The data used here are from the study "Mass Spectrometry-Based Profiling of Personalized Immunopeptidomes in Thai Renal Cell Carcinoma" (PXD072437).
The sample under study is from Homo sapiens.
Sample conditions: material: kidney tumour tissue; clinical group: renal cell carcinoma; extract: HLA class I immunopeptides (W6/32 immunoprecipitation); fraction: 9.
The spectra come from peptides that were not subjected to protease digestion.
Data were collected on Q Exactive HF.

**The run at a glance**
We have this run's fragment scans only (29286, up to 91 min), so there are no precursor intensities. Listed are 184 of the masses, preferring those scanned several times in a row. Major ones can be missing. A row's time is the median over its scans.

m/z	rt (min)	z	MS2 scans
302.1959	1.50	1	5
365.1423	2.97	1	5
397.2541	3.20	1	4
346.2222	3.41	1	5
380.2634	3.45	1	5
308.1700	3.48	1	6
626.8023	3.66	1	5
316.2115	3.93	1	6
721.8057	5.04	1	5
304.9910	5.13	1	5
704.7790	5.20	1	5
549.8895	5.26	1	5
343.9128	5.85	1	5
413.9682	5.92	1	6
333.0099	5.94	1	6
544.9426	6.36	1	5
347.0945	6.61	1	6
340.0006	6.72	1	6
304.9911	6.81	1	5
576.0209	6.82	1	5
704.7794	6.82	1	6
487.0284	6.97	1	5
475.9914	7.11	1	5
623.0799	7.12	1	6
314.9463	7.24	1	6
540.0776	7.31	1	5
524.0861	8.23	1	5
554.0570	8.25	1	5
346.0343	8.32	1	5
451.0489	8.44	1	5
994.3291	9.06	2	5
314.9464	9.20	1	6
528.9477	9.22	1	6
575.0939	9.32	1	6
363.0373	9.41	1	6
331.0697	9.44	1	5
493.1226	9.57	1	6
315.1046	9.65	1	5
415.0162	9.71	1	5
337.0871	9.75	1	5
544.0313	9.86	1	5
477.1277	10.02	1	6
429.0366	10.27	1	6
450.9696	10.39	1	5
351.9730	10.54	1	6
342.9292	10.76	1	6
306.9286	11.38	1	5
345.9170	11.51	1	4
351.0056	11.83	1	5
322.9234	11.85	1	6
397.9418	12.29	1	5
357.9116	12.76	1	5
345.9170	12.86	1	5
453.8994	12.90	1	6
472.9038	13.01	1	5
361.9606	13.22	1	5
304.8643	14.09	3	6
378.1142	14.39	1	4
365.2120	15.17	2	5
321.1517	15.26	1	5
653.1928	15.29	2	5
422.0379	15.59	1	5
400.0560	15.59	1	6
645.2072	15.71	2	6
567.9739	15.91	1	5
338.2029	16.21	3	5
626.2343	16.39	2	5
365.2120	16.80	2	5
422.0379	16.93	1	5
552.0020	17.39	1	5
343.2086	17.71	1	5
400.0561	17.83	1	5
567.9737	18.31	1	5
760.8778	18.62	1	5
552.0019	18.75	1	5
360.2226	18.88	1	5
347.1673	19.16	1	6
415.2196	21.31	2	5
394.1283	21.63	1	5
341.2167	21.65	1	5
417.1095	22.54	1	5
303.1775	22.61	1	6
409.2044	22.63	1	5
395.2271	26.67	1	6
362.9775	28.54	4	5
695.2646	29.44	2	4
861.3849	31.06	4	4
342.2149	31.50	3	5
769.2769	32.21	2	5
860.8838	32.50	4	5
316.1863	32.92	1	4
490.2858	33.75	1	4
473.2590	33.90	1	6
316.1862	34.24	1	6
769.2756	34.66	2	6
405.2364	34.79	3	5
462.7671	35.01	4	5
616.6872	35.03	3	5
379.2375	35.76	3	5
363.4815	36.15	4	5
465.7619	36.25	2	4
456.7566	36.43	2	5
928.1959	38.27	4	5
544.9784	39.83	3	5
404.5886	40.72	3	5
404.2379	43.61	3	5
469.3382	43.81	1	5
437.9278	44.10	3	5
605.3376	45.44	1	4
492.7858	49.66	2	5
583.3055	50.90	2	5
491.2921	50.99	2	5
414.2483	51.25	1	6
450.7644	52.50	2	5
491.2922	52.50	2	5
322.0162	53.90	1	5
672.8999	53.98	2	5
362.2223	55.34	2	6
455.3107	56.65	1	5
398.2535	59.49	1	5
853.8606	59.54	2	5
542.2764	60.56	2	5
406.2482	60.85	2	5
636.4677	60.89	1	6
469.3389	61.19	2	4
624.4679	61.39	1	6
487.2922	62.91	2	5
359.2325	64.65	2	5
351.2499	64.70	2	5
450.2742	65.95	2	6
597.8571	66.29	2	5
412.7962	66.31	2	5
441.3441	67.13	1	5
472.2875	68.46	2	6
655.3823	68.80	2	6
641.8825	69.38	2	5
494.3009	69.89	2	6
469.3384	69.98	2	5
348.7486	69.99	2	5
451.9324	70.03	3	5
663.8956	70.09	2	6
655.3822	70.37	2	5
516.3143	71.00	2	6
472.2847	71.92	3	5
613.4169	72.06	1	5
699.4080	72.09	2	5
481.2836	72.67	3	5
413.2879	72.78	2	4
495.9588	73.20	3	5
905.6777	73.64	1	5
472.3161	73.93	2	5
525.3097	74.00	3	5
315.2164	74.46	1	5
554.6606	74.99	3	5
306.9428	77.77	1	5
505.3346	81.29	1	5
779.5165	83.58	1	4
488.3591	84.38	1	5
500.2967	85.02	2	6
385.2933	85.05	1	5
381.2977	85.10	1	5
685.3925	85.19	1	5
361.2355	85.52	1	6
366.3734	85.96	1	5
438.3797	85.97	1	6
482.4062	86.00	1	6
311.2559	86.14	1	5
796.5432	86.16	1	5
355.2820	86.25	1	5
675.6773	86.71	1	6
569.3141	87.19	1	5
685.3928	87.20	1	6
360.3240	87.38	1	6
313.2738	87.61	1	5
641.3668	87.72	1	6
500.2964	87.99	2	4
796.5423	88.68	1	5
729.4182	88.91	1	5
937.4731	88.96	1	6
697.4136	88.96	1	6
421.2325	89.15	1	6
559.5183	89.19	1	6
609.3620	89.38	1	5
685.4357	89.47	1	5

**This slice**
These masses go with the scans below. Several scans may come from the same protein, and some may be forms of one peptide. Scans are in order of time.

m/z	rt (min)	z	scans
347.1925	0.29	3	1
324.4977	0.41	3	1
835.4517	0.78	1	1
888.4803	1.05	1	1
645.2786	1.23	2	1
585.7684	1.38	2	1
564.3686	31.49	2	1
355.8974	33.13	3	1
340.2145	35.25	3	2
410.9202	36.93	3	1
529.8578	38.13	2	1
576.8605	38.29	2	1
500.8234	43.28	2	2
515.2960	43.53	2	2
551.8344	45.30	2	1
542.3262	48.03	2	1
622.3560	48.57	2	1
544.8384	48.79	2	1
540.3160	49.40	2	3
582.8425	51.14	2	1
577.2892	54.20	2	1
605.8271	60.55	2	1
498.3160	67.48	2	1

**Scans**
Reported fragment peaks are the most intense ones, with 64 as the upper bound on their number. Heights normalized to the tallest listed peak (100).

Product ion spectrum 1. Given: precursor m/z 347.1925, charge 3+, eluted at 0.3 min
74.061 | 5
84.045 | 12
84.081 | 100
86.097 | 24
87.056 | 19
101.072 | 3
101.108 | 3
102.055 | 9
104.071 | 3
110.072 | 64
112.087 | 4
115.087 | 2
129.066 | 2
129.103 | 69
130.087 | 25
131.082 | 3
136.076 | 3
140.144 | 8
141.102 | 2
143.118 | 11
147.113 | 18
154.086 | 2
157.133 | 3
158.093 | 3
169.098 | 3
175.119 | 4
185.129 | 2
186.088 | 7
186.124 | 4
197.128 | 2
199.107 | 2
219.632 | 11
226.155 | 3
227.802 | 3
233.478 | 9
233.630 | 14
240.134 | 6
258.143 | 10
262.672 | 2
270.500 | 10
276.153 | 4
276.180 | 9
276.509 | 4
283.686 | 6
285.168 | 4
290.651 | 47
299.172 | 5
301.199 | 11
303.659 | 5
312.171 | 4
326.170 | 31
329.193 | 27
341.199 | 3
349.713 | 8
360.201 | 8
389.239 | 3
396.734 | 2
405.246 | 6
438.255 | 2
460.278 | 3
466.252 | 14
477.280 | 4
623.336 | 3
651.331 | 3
Ion assignments: y1 +K 147.113, y1^2 74.061, y2 +E 276.153, y3 +I 389.239, y4 +A 460.278, b3 +RTA 329.193, b4 +H 466.252, b4^2 233.630, b5^2 +N 290.651, b6 +A 651.331, b6^2 326.170, y1-H2O 129.103, y1-NH3 130.087, y2-H2O 258.143, a3 301.199, a4 438.255, a6 623.336, internal AI-CO 157.133, internal NA-CO 158.093, internal AI 185.129, internal NA 186.088, internal NAI 299.172, imm. E-H2O 84.045, imm. K-NH3 84.081, imm. L/I 86.097, imm. N 87.056, imm. K 101.108, imm. E 102.055, imm. H 110.072, imm. R-NH3 112.087
First choice: RTAHNAIEK, confident
Protein: Sterol regulatory element-binding protein 1 (SREBF1, P36956)

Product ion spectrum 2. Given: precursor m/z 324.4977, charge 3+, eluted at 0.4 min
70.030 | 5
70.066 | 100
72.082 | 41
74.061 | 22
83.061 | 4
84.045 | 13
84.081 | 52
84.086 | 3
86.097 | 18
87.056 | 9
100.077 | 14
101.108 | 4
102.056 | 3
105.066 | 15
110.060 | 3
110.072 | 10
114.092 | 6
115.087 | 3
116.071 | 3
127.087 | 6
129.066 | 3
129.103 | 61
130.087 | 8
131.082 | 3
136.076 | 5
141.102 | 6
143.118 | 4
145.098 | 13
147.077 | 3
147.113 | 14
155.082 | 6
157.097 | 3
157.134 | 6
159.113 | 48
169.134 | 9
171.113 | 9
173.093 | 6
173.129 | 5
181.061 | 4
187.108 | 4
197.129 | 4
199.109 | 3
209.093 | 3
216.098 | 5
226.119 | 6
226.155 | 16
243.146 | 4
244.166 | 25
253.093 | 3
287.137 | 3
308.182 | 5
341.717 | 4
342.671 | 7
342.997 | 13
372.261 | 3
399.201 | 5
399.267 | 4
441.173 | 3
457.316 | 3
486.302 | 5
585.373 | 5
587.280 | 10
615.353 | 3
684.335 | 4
Ion assignments: y1 +K 147.113, y1^2 74.061, y3 +HD 399.201, y5 +ST 587.280, y6 +P 684.335, y6^2 342.671, b2 +SV 187.108, y1-H2O 129.103, y1-NH3 130.087, a2 159.113, internal STHD 441.173, imm. P 70.066, imm. V 72.082, imm. K-NH3 84.081, imm. K 101.108, imm. H 110.072
First choice: SVTPSTHDK, fairly confident
Protein: Pleckstrin homology domain-containing family A member 5 (PLEKHA5, Q9HAU0)

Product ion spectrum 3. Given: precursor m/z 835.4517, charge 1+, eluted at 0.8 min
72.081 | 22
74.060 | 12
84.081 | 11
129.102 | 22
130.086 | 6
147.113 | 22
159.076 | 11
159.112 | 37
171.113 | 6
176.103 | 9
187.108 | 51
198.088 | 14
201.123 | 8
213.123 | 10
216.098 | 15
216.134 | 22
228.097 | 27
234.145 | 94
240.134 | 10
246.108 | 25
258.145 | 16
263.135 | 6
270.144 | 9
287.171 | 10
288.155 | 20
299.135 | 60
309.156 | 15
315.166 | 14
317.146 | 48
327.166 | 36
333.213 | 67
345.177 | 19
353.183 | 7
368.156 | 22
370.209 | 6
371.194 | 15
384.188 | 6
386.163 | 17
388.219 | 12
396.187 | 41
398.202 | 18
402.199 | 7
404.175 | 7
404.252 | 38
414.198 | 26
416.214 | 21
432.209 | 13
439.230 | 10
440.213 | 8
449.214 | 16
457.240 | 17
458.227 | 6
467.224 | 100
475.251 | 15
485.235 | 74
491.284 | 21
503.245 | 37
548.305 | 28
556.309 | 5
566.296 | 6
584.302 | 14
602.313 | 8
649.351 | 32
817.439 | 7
Ion assignments: y1 +K 147.113, y2 +S 234.145, y3 +V 333.213, y4 +A 404.252, y5 +S 491.284, y6 +G 548.305, y7 +T 649.351, b2 +SV 187.108, b3 +T 288.155, b4 +G 345.177, b5 +S 432.209, b6 +A 503.245, b7 +V 602.313, y1-H2O 129.102, y2-H2O 216.134, b4-H2O 327.166, b5-H2O 414.198, b6-H2O 485.235, b7-H2O 584.302, a2 159.112, a6 475.251, precursor-H2O 817.439, internal TG 159.076, internal AV 171.113, internal GSA-H2O 198.088, internal VT 201.123, internal GSA 216.098, internal TGS-H2O 228.097, internal VTG-H2O 240.134, internal TGS 246.108, internal VTG 258.145, internal GSAV 315.166, internal TGSA 317.146, imm. V 72.081, imm. T 74.060, imm. K-NH3 84.081
First choice: SVTGSAVSK, confident
Protein: Phosphatidylinositol-binding clathrin assembly protein (PICALM, Q13492)

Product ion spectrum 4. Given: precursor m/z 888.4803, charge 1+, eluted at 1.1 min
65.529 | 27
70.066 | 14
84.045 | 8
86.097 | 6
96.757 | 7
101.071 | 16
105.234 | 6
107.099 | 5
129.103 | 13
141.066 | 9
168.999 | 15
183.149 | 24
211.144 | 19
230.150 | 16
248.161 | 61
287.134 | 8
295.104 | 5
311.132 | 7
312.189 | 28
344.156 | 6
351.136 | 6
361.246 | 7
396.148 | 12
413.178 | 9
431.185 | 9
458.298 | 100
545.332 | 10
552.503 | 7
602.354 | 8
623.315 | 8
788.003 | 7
Ion assignments: y2 +TK 248.161, y3 +I 361.246, y4 +P 458.298, y5 +S 545.332, y6 +G 602.354, b3 +GTQ 287.134, b4 +G 344.156, b5 +S 431.185, y1-H2O 129.103, y2-H2O 230.150, b5-H2O 413.178, b7-H2O 623.315, internal PI-CO 183.149, internal PI 211.144, internal PIT 312.189, imm. P 70.066, imm. Q-NH3 84.045, imm. L/I 86.097, imm. Q 101.071
First choice: GTQGSPITK, confident
Protein: Rho guanine nucleotide exchange factor 17 (ARHGEF17, Q96PE2)

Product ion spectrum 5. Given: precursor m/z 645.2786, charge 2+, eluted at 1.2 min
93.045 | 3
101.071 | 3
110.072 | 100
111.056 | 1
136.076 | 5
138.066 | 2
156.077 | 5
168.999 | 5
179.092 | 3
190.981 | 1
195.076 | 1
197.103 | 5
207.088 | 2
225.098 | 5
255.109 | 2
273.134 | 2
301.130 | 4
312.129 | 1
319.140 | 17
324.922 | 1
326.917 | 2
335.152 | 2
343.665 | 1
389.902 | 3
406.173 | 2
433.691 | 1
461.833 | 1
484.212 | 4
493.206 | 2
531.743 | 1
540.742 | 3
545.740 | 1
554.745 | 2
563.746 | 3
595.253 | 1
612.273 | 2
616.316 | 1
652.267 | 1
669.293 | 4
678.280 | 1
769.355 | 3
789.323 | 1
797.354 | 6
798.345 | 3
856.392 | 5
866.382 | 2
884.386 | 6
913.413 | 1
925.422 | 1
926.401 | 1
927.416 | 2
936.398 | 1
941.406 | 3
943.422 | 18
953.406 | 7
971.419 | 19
Ion assignments: y2 +HY 319.140, y3 +S 406.173, y4 +S 493.206, y6 +GQ 678.280, b4 484.212, b5 +Q 612.273, b6 +G 669.293, b6^2 335.152, b7 +Q 797.354, b8 +S 884.386, b9 +S 971.419, b10^2 +H 554.745, y2-H2O 301.130, y7-NH3 789.323, b2-H2O 195.076, b5-NH3 595.253, b6-NH3 652.267, b8-H2O 866.382, b8-H2O^2 433.691, b9-H2O 953.406, b10-H2O^2 545.740, a7 769.355, a8 856.392, a9 943.422, internal SH-CO 197.103, internal SH-H2O 207.088, internal SH 225.098, internal SSH 312.129, imm. Q 101.071, imm. H 110.072, imm. Y 136.076
First choice: (-17.03)-QTDRQGQSSHY, confident
Protein: Repetin (RPTN, Q6XPR3)

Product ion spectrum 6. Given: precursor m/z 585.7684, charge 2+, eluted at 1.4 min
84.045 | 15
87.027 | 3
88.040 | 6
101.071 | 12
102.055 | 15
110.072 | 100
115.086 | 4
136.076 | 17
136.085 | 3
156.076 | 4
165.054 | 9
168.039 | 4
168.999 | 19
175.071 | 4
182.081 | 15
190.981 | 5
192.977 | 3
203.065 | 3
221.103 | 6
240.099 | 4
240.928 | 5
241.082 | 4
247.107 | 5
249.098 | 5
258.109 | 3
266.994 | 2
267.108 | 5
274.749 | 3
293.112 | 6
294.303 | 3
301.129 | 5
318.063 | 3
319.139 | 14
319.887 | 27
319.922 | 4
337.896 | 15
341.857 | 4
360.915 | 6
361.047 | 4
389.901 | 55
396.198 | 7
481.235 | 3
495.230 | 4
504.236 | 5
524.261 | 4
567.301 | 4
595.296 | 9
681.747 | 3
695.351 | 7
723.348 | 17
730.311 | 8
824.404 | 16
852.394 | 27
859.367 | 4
Ion assignments: y1 +Y 182.081, y2 +H 319.139, b2 +(-17.03)-QQ 240.099, b3 +R 396.198, b4 +Q 524.261, b5 +A 595.296, b6 +Q 723.348, b7 +E 852.394, b8^2 +H 495.230, y2-H2O 301.129, a1 84.045, a5 567.301, a7 824.404, internal EH-H2O 249.098, internal QE 258.109, internal EH 267.108, imm. Q 101.071, imm. E 102.055, imm. H 110.072, imm. Y 136.076
First choice: (-17.03)-QQRQAQEHY, confident
Protein: Enkurin domain-containing protein 1 (ENKD1, Q9H0I2)

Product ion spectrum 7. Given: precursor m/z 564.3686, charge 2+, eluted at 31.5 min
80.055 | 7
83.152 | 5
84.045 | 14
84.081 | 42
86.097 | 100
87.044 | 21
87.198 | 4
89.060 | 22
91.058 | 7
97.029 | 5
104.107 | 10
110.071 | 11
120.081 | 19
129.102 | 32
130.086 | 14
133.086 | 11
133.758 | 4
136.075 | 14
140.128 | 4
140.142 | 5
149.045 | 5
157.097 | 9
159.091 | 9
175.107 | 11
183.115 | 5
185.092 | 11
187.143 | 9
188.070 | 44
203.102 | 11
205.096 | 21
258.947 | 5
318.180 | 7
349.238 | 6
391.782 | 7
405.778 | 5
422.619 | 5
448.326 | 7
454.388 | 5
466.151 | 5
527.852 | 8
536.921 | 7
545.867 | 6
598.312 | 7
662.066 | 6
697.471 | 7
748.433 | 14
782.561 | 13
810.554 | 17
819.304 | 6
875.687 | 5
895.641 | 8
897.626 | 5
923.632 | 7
Ion assignments: y1 +W 205.096, y2 +L 318.180, b6 697.471, b6^2 349.238, b7 +L 810.554, b7^2 405.778, b8 +L 923.632, a7 782.561, a8 895.641, imm. K-NH3 84.081, imm. L/I 86.097, imm. W 159.091
First choice: KVTRIVLLW, fairly confident
Protein: Rap guanine nucleotide exchange factor 6 (RAPGEF6, Q8TEU7)

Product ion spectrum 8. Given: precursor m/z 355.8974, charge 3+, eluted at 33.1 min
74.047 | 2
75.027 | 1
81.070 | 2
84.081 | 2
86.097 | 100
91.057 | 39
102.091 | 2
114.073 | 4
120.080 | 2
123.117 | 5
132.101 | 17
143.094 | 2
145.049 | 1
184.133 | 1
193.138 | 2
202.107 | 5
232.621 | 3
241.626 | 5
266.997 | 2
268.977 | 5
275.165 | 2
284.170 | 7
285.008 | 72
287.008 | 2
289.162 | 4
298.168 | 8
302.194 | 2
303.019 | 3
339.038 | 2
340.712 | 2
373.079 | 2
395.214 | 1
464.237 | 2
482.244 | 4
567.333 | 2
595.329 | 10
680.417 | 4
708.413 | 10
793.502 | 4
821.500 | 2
Ion assignments: y1 +L 132.101, b3 +RTH 395.214, b4 +S 482.244, b4^2 241.626, b5 +L 595.329, b5^2 298.168, b6 +L 708.413, b7 +L 821.500, b4-H2O 464.237, b4-H2O^2 232.621, b5-H2O^2 289.162, a5 567.333, a6 680.417, a7 793.502, imm. L/I 86.097
First choice: RTHSLLLLL, confident
Protein: Ribonuclease 4 (RNASE4, P34096)

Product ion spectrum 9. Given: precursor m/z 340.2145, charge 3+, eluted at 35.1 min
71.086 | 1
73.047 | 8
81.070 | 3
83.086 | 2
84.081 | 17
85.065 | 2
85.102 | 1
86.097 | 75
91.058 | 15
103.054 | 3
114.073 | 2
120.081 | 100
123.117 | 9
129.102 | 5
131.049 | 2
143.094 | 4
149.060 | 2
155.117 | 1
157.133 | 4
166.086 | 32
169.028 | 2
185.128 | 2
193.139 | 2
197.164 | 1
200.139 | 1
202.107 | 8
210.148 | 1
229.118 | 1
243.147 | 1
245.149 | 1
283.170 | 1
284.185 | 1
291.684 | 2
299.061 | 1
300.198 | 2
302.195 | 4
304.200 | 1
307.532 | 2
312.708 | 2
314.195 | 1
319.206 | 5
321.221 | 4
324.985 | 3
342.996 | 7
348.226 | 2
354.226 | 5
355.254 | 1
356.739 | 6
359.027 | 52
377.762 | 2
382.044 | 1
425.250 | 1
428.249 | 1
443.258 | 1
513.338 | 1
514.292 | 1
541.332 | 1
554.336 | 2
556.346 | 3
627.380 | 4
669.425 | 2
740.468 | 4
Ion assignments: y1 +F 166.086, b2 +KA 200.139, b4 +KD 443.258, b5 +L 556.346, b6 +L 669.425, b7 +A 740.468, b4-H2O 425.250, internal LA-CO 157.133, internal LA 185.128, internal DL 229.118, internal AKDL 428.249, imm. K-NH3 84.081, imm. L/I 86.097, imm. F 120.081
First choice: KAKDLLALF, confident
Protein: ESF1 homolog (ESF1, Q9H501)

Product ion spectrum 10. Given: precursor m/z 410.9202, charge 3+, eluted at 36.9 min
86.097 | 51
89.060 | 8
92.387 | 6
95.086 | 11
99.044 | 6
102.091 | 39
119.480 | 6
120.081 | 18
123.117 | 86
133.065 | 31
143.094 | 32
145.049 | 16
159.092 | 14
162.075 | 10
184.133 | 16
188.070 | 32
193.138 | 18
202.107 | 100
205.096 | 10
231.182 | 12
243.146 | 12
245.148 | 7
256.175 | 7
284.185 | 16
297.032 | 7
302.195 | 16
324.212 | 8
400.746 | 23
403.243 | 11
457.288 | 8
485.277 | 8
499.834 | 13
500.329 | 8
Ion assignments: y1 +W 205.096, b2 +RV 256.175, b3 +F 403.243, b6^2 +LQR 400.746, b7^2 +L 457.288, imm. L/I 86.097, imm. F 120.081, imm. W 159.092
First choice: RVFLQRLLW, fairly confident
Protein: ATP-binding cassette sub-family D member 1 (ABCD1, P33897)

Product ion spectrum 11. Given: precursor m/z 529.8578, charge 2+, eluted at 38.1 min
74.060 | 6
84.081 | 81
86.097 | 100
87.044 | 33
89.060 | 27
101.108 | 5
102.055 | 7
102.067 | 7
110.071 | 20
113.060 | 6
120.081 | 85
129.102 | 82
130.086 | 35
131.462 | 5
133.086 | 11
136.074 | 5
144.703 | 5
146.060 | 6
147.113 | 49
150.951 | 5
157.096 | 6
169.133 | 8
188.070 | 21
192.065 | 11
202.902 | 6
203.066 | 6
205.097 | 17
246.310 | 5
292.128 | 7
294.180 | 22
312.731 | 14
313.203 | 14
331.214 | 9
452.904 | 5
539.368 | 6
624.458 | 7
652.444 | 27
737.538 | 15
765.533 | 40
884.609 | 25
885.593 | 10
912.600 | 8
Ion assignments: y1 +K 147.113, y2 +F 294.180, b2 +GV 157.096, b5 +LRL 539.368, b6 +L 652.444, b7 +L 765.533, b8 +F 912.600, y1-NH3 130.086, y7-NH3 885.593, a2 129.102, a6 624.458, a7 737.538, a8 884.609, imm. K-NH3 84.081, imm. L/I 86.097, imm. K 101.108, imm. F 120.081
First choice: GVLRLLLFK, confident
Protein: Pre T-cell antigen receptor alpha (PTCRA, Q6ISU1)

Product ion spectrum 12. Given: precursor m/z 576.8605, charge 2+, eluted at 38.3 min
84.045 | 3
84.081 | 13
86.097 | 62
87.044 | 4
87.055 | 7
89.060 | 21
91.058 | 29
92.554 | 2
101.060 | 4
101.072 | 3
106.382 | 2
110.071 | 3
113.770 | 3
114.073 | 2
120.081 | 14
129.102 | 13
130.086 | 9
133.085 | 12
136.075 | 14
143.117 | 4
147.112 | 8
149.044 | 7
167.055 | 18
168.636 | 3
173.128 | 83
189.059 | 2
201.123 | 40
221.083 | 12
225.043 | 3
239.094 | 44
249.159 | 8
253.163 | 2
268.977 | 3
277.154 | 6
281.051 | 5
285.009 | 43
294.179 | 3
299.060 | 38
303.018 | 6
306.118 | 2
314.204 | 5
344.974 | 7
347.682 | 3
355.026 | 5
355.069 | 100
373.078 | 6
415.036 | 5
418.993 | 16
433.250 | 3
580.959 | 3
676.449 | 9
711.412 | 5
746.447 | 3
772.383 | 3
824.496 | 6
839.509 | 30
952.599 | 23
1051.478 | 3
Ion assignments: y1 +K 147.112, y2 +F 294.179, y5 +LRL 676.449, y6 +Y 839.509, y7 +L 952.599, b2 +SL 201.123, b3 +L 314.204, b6 +YLR 746.447, y1-H2O 129.102, y1-NH3 130.086, y2-NH3 277.154, a2 173.128, imm. K-NH3 84.081, imm. L/I 86.097, imm. F 120.081, imm. Y 136.075
First choice: SLLYLRLFK, confident
Protein: AF4/FMR2 family member 4 (AFF4, Q9UHB7)

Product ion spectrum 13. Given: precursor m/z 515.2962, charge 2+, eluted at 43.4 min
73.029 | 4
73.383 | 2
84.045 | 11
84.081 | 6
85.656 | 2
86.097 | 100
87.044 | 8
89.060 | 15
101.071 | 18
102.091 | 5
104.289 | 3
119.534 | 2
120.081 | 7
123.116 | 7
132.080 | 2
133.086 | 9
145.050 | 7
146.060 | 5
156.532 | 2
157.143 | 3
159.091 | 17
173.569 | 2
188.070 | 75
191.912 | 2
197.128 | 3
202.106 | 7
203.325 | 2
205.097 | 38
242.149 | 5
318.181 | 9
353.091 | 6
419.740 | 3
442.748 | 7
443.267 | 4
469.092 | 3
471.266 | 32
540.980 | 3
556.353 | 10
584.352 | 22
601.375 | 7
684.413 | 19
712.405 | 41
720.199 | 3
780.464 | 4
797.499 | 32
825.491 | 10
Ion assignments: y1 +W 205.097, y2 +L 318.181, b5 471.266, b6 +L 584.352, b7 +Q 712.405, b8 +L 825.491, a6 556.353, a7 684.413, a8 797.499, internal LQ 242.149, imm. Q-NH3 84.045, imm. L/I 86.097, imm. Q 101.071, imm. W 159.091
First choice: RSGGLLQLW, confident
Protein: Pleckstrin homology-like domain family A member 3 (PHLDA3, Q9Y5J5)

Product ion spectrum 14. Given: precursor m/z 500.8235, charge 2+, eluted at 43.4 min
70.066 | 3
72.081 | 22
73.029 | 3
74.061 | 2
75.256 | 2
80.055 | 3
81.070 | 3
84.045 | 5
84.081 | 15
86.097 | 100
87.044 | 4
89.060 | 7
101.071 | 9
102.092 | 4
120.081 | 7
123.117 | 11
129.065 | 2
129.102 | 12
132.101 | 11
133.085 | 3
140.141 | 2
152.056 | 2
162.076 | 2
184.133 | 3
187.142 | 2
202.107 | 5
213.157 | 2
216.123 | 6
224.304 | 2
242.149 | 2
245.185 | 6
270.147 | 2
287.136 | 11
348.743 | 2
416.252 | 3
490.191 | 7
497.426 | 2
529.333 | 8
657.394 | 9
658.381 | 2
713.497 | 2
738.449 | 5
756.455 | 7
Ion assignments: y1 +I 132.101, y2 +L 245.185, b4 416.252, b5 +L 529.333, b6 +Q 657.394, b7 +V 756.455, b7-H2O 738.449, internal LQ 242.149, imm. V 72.081, imm. Q-NH3 84.045, imm. K-NH3 84.081, imm. L/I 86.097, imm. Q 101.071
First choice: KSSLLQVLI, confident
Protein: (E3-independent) E2 ubiquitin-conjugating enzyme (UBE2O, Q9C0C9)

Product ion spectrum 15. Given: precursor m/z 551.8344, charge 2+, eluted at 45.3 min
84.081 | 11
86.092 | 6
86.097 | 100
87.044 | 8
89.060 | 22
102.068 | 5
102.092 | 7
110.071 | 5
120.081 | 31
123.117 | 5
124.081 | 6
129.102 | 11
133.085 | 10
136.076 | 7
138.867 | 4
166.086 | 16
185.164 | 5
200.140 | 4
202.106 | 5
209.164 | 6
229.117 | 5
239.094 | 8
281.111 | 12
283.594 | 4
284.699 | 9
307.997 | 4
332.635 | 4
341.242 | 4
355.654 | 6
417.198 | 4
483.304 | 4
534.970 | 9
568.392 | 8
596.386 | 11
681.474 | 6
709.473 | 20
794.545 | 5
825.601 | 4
Ion assignments: y1 +F 166.086, y2 +D 281.111, b4 483.304, b5 +I 596.386, b6 +L 709.473, a2 185.164, a5 568.392, a6 681.474, internal ID 229.117, imm. L/I 86.097, imm. F 120.081
First choice: IVRNILIDF, confident
Protein: Hexokinase-2 (HK2, P52789) (or a close relative)

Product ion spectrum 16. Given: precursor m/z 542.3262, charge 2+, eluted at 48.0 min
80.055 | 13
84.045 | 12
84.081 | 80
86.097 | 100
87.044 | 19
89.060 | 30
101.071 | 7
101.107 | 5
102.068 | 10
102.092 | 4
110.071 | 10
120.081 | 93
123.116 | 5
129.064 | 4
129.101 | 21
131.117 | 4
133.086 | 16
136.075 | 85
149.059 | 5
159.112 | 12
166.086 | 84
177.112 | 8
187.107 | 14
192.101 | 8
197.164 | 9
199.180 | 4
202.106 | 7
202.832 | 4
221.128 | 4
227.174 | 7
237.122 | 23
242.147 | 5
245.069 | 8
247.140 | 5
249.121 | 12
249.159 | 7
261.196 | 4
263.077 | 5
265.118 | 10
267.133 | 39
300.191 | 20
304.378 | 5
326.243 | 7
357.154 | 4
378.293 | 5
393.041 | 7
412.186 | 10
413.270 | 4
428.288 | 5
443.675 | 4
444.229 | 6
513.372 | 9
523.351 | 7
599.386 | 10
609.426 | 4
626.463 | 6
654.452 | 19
Ion assignments: y1 +F 166.086, y2 +T 267.133, b4 428.288, b6 +LI 654.452, y2-H2O 249.121, y3-H2O 412.186, b5-H2O 523.351, a1 101.107, a6 626.463, internal SV-CO 159.112, internal SV 187.107, internal LL-CO 199.180, internal LL 227.174, internal YT-CO 237.122, internal YT 265.118, internal SVL 300.191, internal VLL 326.243, imm. K-NH3 84.081, imm. L/I 86.097, imm. F 120.081, imm. Y 136.075
First choice: KSVLLIYTF, confident
Protein: Tetraspanin-6 (TSPAN6, O43657)

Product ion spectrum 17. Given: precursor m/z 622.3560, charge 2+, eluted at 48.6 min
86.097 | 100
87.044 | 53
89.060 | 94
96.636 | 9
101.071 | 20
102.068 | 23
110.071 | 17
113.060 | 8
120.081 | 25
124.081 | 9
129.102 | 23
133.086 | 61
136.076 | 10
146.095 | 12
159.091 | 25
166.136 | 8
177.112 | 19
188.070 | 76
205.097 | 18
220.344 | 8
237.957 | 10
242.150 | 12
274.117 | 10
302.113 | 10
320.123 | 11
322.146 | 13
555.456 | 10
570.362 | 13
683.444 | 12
Ion assignments: y1 +W 205.097, y2 +D 320.123, b5 570.362, b6 +L 683.444, y2-H2O 302.113, imm. L/I 86.097, imm. Q 101.071, imm. W 159.091
First choice: KSLQILLQDW, fairly confident
Protein: GON-4-like protein (GON4L, Q3T8J9)

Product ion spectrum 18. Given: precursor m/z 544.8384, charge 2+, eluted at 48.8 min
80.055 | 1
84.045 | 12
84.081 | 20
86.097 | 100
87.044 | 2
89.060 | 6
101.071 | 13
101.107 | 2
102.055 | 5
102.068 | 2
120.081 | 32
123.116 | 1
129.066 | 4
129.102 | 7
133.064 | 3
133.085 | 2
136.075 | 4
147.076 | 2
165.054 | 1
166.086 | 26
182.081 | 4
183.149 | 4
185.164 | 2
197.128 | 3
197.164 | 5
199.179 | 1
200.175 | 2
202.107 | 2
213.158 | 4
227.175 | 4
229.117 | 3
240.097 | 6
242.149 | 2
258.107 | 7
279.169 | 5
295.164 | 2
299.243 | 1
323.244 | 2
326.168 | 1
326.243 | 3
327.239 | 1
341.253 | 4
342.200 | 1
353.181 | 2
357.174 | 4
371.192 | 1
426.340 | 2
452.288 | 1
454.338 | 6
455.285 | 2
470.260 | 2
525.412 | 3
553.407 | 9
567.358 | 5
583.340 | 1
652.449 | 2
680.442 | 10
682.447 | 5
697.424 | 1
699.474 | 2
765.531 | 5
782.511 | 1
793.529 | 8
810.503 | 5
Ion assignments: y1 +F 166.086, y2 +L 279.169, b3 +KVL 341.253, b4 +L 454.338, b5 +V 553.407, b6 +E 682.447, b7 +Q 810.503, b3-H2O 323.244, a1 101.107, a2 200.175, a4 426.340, a5 525.412, a7 782.511, internal VL-CO 185.164, internal LL-CO 199.179, internal VL 213.158, internal LL 227.175, internal VE 229.117, internal EQ-H2O 240.097, internal QL 242.149, internal EQ 258.107, internal VLL 326.243, internal LVE 342.200, internal EQL-H2O 353.181, internal VEQ 357.174, internal EQL 371.192, internal LLVE 455.285, internal LVEQ 470.260, imm. E-H2O 84.045, imm. K-NH3 84.081, imm. L/I 86.097, imm. Q 101.071, imm. E 102.055, imm. F 120.081
First choice: KVLLVEQLF, confident
Protein: Interferon-induced helicase C domain-containing protein 1 (IFIH1, Q9BYX4)

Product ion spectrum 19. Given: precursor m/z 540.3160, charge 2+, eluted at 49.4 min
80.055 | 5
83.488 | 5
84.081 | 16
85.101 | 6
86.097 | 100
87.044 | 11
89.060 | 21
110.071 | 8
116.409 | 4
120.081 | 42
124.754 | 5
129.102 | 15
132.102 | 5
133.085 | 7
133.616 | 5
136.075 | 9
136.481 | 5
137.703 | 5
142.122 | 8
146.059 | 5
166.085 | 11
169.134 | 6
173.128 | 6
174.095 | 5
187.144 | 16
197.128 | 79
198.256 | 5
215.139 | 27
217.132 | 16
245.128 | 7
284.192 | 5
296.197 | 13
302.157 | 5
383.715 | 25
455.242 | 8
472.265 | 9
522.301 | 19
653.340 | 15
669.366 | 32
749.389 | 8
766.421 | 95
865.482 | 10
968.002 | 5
Ion assignments: y1 +L 132.102, y4 +ARY 522.301, y5 +F 669.366, y6 +P 766.421, y6^2 383.715, y7 +V 865.482, b2 +LT 215.139, y6-NH3 749.389, b2-H2O 197.128, b3-H2O 296.197, a2 187.144, internal PF-CO 217.132, internal PF 245.128, internal PFAR 472.265, imm. L/I 86.097, imm. F 120.081, imm. Y 136.075
First choice: LTVPFARYL, confident
Protein: Histidine--tRNA ligase, cytoplasmic (HARS1, P12081) (or a close relative)

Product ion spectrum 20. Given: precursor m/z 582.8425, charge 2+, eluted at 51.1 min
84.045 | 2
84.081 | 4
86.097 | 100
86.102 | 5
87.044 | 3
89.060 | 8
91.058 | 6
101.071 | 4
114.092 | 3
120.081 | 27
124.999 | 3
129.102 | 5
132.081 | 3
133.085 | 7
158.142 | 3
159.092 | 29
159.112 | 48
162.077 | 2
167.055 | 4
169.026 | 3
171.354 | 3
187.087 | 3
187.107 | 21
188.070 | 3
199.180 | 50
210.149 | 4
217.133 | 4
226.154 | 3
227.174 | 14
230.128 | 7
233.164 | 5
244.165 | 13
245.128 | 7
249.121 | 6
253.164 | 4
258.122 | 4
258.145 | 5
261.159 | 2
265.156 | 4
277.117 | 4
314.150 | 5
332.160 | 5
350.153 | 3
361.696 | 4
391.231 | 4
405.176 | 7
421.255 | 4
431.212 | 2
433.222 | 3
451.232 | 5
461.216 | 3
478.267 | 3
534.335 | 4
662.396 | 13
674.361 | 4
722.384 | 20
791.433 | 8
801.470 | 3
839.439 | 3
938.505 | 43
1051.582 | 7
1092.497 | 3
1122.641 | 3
Ion assignments: y2 +FV 265.156, y3 +R 421.255, y4 +I 534.335, y5 +Q 662.396, y6 +E 791.433, y7 +F 938.505, y8 +I 1051.582, b2 +II 227.174, a2 199.180, internal IF-CO 233.164, internal FE-CO 249.121, internal IF 261.159, internal FE 277.117, internal FEQ 405.176, imm. E-H2O 84.045, imm. L/I 86.097, imm. Q 101.071, imm. F 120.081
First choice: IIFEQIRFV, confident
Protein: Sterol O-acyltransferase 1 (SOAT1, P35610)

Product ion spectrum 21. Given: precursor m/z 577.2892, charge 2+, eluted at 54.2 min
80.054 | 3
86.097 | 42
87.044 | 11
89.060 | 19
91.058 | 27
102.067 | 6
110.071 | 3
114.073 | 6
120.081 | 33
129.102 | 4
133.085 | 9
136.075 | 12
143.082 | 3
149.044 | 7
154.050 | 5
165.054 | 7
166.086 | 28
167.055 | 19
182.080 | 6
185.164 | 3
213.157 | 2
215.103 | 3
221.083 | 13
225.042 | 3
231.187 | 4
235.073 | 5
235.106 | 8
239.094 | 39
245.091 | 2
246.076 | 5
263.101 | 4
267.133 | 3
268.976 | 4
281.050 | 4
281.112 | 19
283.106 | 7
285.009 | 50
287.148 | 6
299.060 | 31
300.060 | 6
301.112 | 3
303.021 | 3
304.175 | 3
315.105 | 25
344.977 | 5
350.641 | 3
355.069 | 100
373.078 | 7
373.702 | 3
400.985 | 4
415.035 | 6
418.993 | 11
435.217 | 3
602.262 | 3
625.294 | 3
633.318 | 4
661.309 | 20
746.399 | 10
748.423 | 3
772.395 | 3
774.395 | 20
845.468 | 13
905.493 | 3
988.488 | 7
Ion assignments: y1 +F 166.086, y2 +D 281.112, b2 +FR 304.175, b3 +M 435.217, b5 +PE 661.309, b6 +L 774.395, b8 +VD 988.488, y2-H2O 263.101, b2-NH3 287.148, a5 633.318, a6 746.399, imm. L/I 86.097, imm. F 120.081
First choice: FRMPELVDF, confident
Protein: Long-chain-fatty-acid--CoA ligase 1 (ACSL1, P33121)

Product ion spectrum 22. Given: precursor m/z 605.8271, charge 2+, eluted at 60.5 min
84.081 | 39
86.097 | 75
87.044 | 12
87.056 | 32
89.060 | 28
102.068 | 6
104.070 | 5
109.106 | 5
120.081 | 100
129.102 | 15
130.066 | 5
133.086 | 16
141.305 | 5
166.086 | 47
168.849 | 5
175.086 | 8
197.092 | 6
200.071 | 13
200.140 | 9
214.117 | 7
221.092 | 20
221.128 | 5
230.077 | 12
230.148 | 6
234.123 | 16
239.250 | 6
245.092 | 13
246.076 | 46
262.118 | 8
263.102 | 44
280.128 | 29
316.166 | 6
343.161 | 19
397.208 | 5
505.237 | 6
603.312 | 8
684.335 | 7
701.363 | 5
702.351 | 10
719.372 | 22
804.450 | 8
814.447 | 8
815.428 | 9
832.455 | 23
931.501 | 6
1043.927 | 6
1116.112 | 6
Ion assignments: y1 +F 166.086, y2 +N 280.128, b2 +KT 230.148, b6 719.372, b7 +L 832.455, y2-H2O 262.118, y2-NH3 263.102, b6-H2O 701.363, b6-NH3 702.351, b7-H2O 814.447, b7-NH3 815.428, internal VN 214.117, internal DN 230.077, internal IDN 343.161, imm. K-NH3 84.081, imm. L/I 86.097, imm. N 87.056, imm. F 120.081
First choice: KTFIDNLVNF, tentative; or KTFLDNLVNF, tentative
Protein: Rap guanine nucleotide exchange factor 4 (RAPGEF4, Q8WZA2) (or a close relative)

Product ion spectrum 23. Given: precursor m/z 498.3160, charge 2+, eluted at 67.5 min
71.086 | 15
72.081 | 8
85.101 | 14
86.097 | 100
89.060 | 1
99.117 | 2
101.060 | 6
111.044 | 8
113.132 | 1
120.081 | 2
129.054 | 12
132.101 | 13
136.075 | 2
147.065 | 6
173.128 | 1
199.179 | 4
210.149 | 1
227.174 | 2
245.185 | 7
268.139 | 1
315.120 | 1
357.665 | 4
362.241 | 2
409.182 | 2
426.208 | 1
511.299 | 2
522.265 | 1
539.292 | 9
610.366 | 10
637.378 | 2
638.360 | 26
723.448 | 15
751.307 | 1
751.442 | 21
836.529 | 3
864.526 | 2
Ion assignments: y1 +L 132.101, y2 +L 245.185, b2 +(-17.03)-QR 268.139, b4 +SA 426.208, b5 +L 539.292, b6 +V 638.360, b7 +L 751.442, b8 +L 864.526, y2-H2O 227.174, b4-NH3 409.182, b5-NH3 522.265, a5 511.299, a6 610.366, a7 723.448, a8 836.529, imm. V 72.081, imm. L/I 86.097
First choice: (-17.03)-QRSALVLLL, confident
Protein: Multidrug and toxin extrusion protein 1 (SLC47A1, Q96FL8)

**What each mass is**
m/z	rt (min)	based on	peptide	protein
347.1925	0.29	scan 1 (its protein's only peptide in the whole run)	RTAHNAIEK	SREBF1 (rests on one peptide)
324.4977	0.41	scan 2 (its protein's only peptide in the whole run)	SVTPSTHDK	PLEKHA5 (rests on one peptide)
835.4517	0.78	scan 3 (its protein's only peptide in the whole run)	SVTGSAVSK	PICALM (rests on one peptide)
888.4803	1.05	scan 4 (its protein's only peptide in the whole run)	GTQGSPITK	ARHGEF17 (rests on one peptide)
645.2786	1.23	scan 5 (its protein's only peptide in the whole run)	(-17.03)-QTDRQGQSSHY	RPTN (rests on one peptide)
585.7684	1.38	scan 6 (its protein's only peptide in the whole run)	(-17.03)-QQRQAQEHY	ENKD1 (rests on one peptide)
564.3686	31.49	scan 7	KVTRIVLLW	RAPGEF6
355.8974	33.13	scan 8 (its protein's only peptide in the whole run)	RTHSLLLLL	RNASE4 (rests on one peptide)
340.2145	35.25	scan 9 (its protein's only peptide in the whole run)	KAKDLLALF	ESF1 (rests on one peptide)
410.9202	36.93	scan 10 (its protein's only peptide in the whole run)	RVFLQRLLW	ABCD1 (rests on one peptide)
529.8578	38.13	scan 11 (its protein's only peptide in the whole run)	GVLRLLLFK	PTCRA (rests on one peptide)
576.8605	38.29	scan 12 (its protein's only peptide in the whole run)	SLLYLRLFK	AFF4 (rests on one peptide)
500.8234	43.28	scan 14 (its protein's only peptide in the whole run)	KSSLLQVLI	UBE2O (rests on one peptide)
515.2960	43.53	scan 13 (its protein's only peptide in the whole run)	RSGGLLQLW	PHLDA3 (rests on one peptide)
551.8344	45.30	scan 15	IVRNILIDF	HK2 (or a close relative)
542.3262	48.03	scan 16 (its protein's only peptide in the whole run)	KSVLLIYTF	TSPAN6 (rests on one peptide)
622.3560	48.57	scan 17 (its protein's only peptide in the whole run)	KSLQILLQDW	GON4L (rests on one peptide)
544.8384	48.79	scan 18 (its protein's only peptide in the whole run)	KVLLVEQLF	IFIH1 (rests on one peptide)
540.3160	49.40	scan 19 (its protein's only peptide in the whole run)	LTVPFARYL	HARS1 (or a close relative) (rests on one peptide)
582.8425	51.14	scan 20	IIFEQIRFV	SOAT1
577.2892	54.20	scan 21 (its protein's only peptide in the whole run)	FRMPELVDF	ACSL1 (rests on one peptide)
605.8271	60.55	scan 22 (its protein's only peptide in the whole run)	KTFIDNLVNF (I or L uncertain)	RAPGEF4 (or a close relative) (rests on one peptide)
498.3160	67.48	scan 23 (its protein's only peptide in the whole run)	(-17.03)-QRSALVLLL	SLC47A1 (rests on one peptide)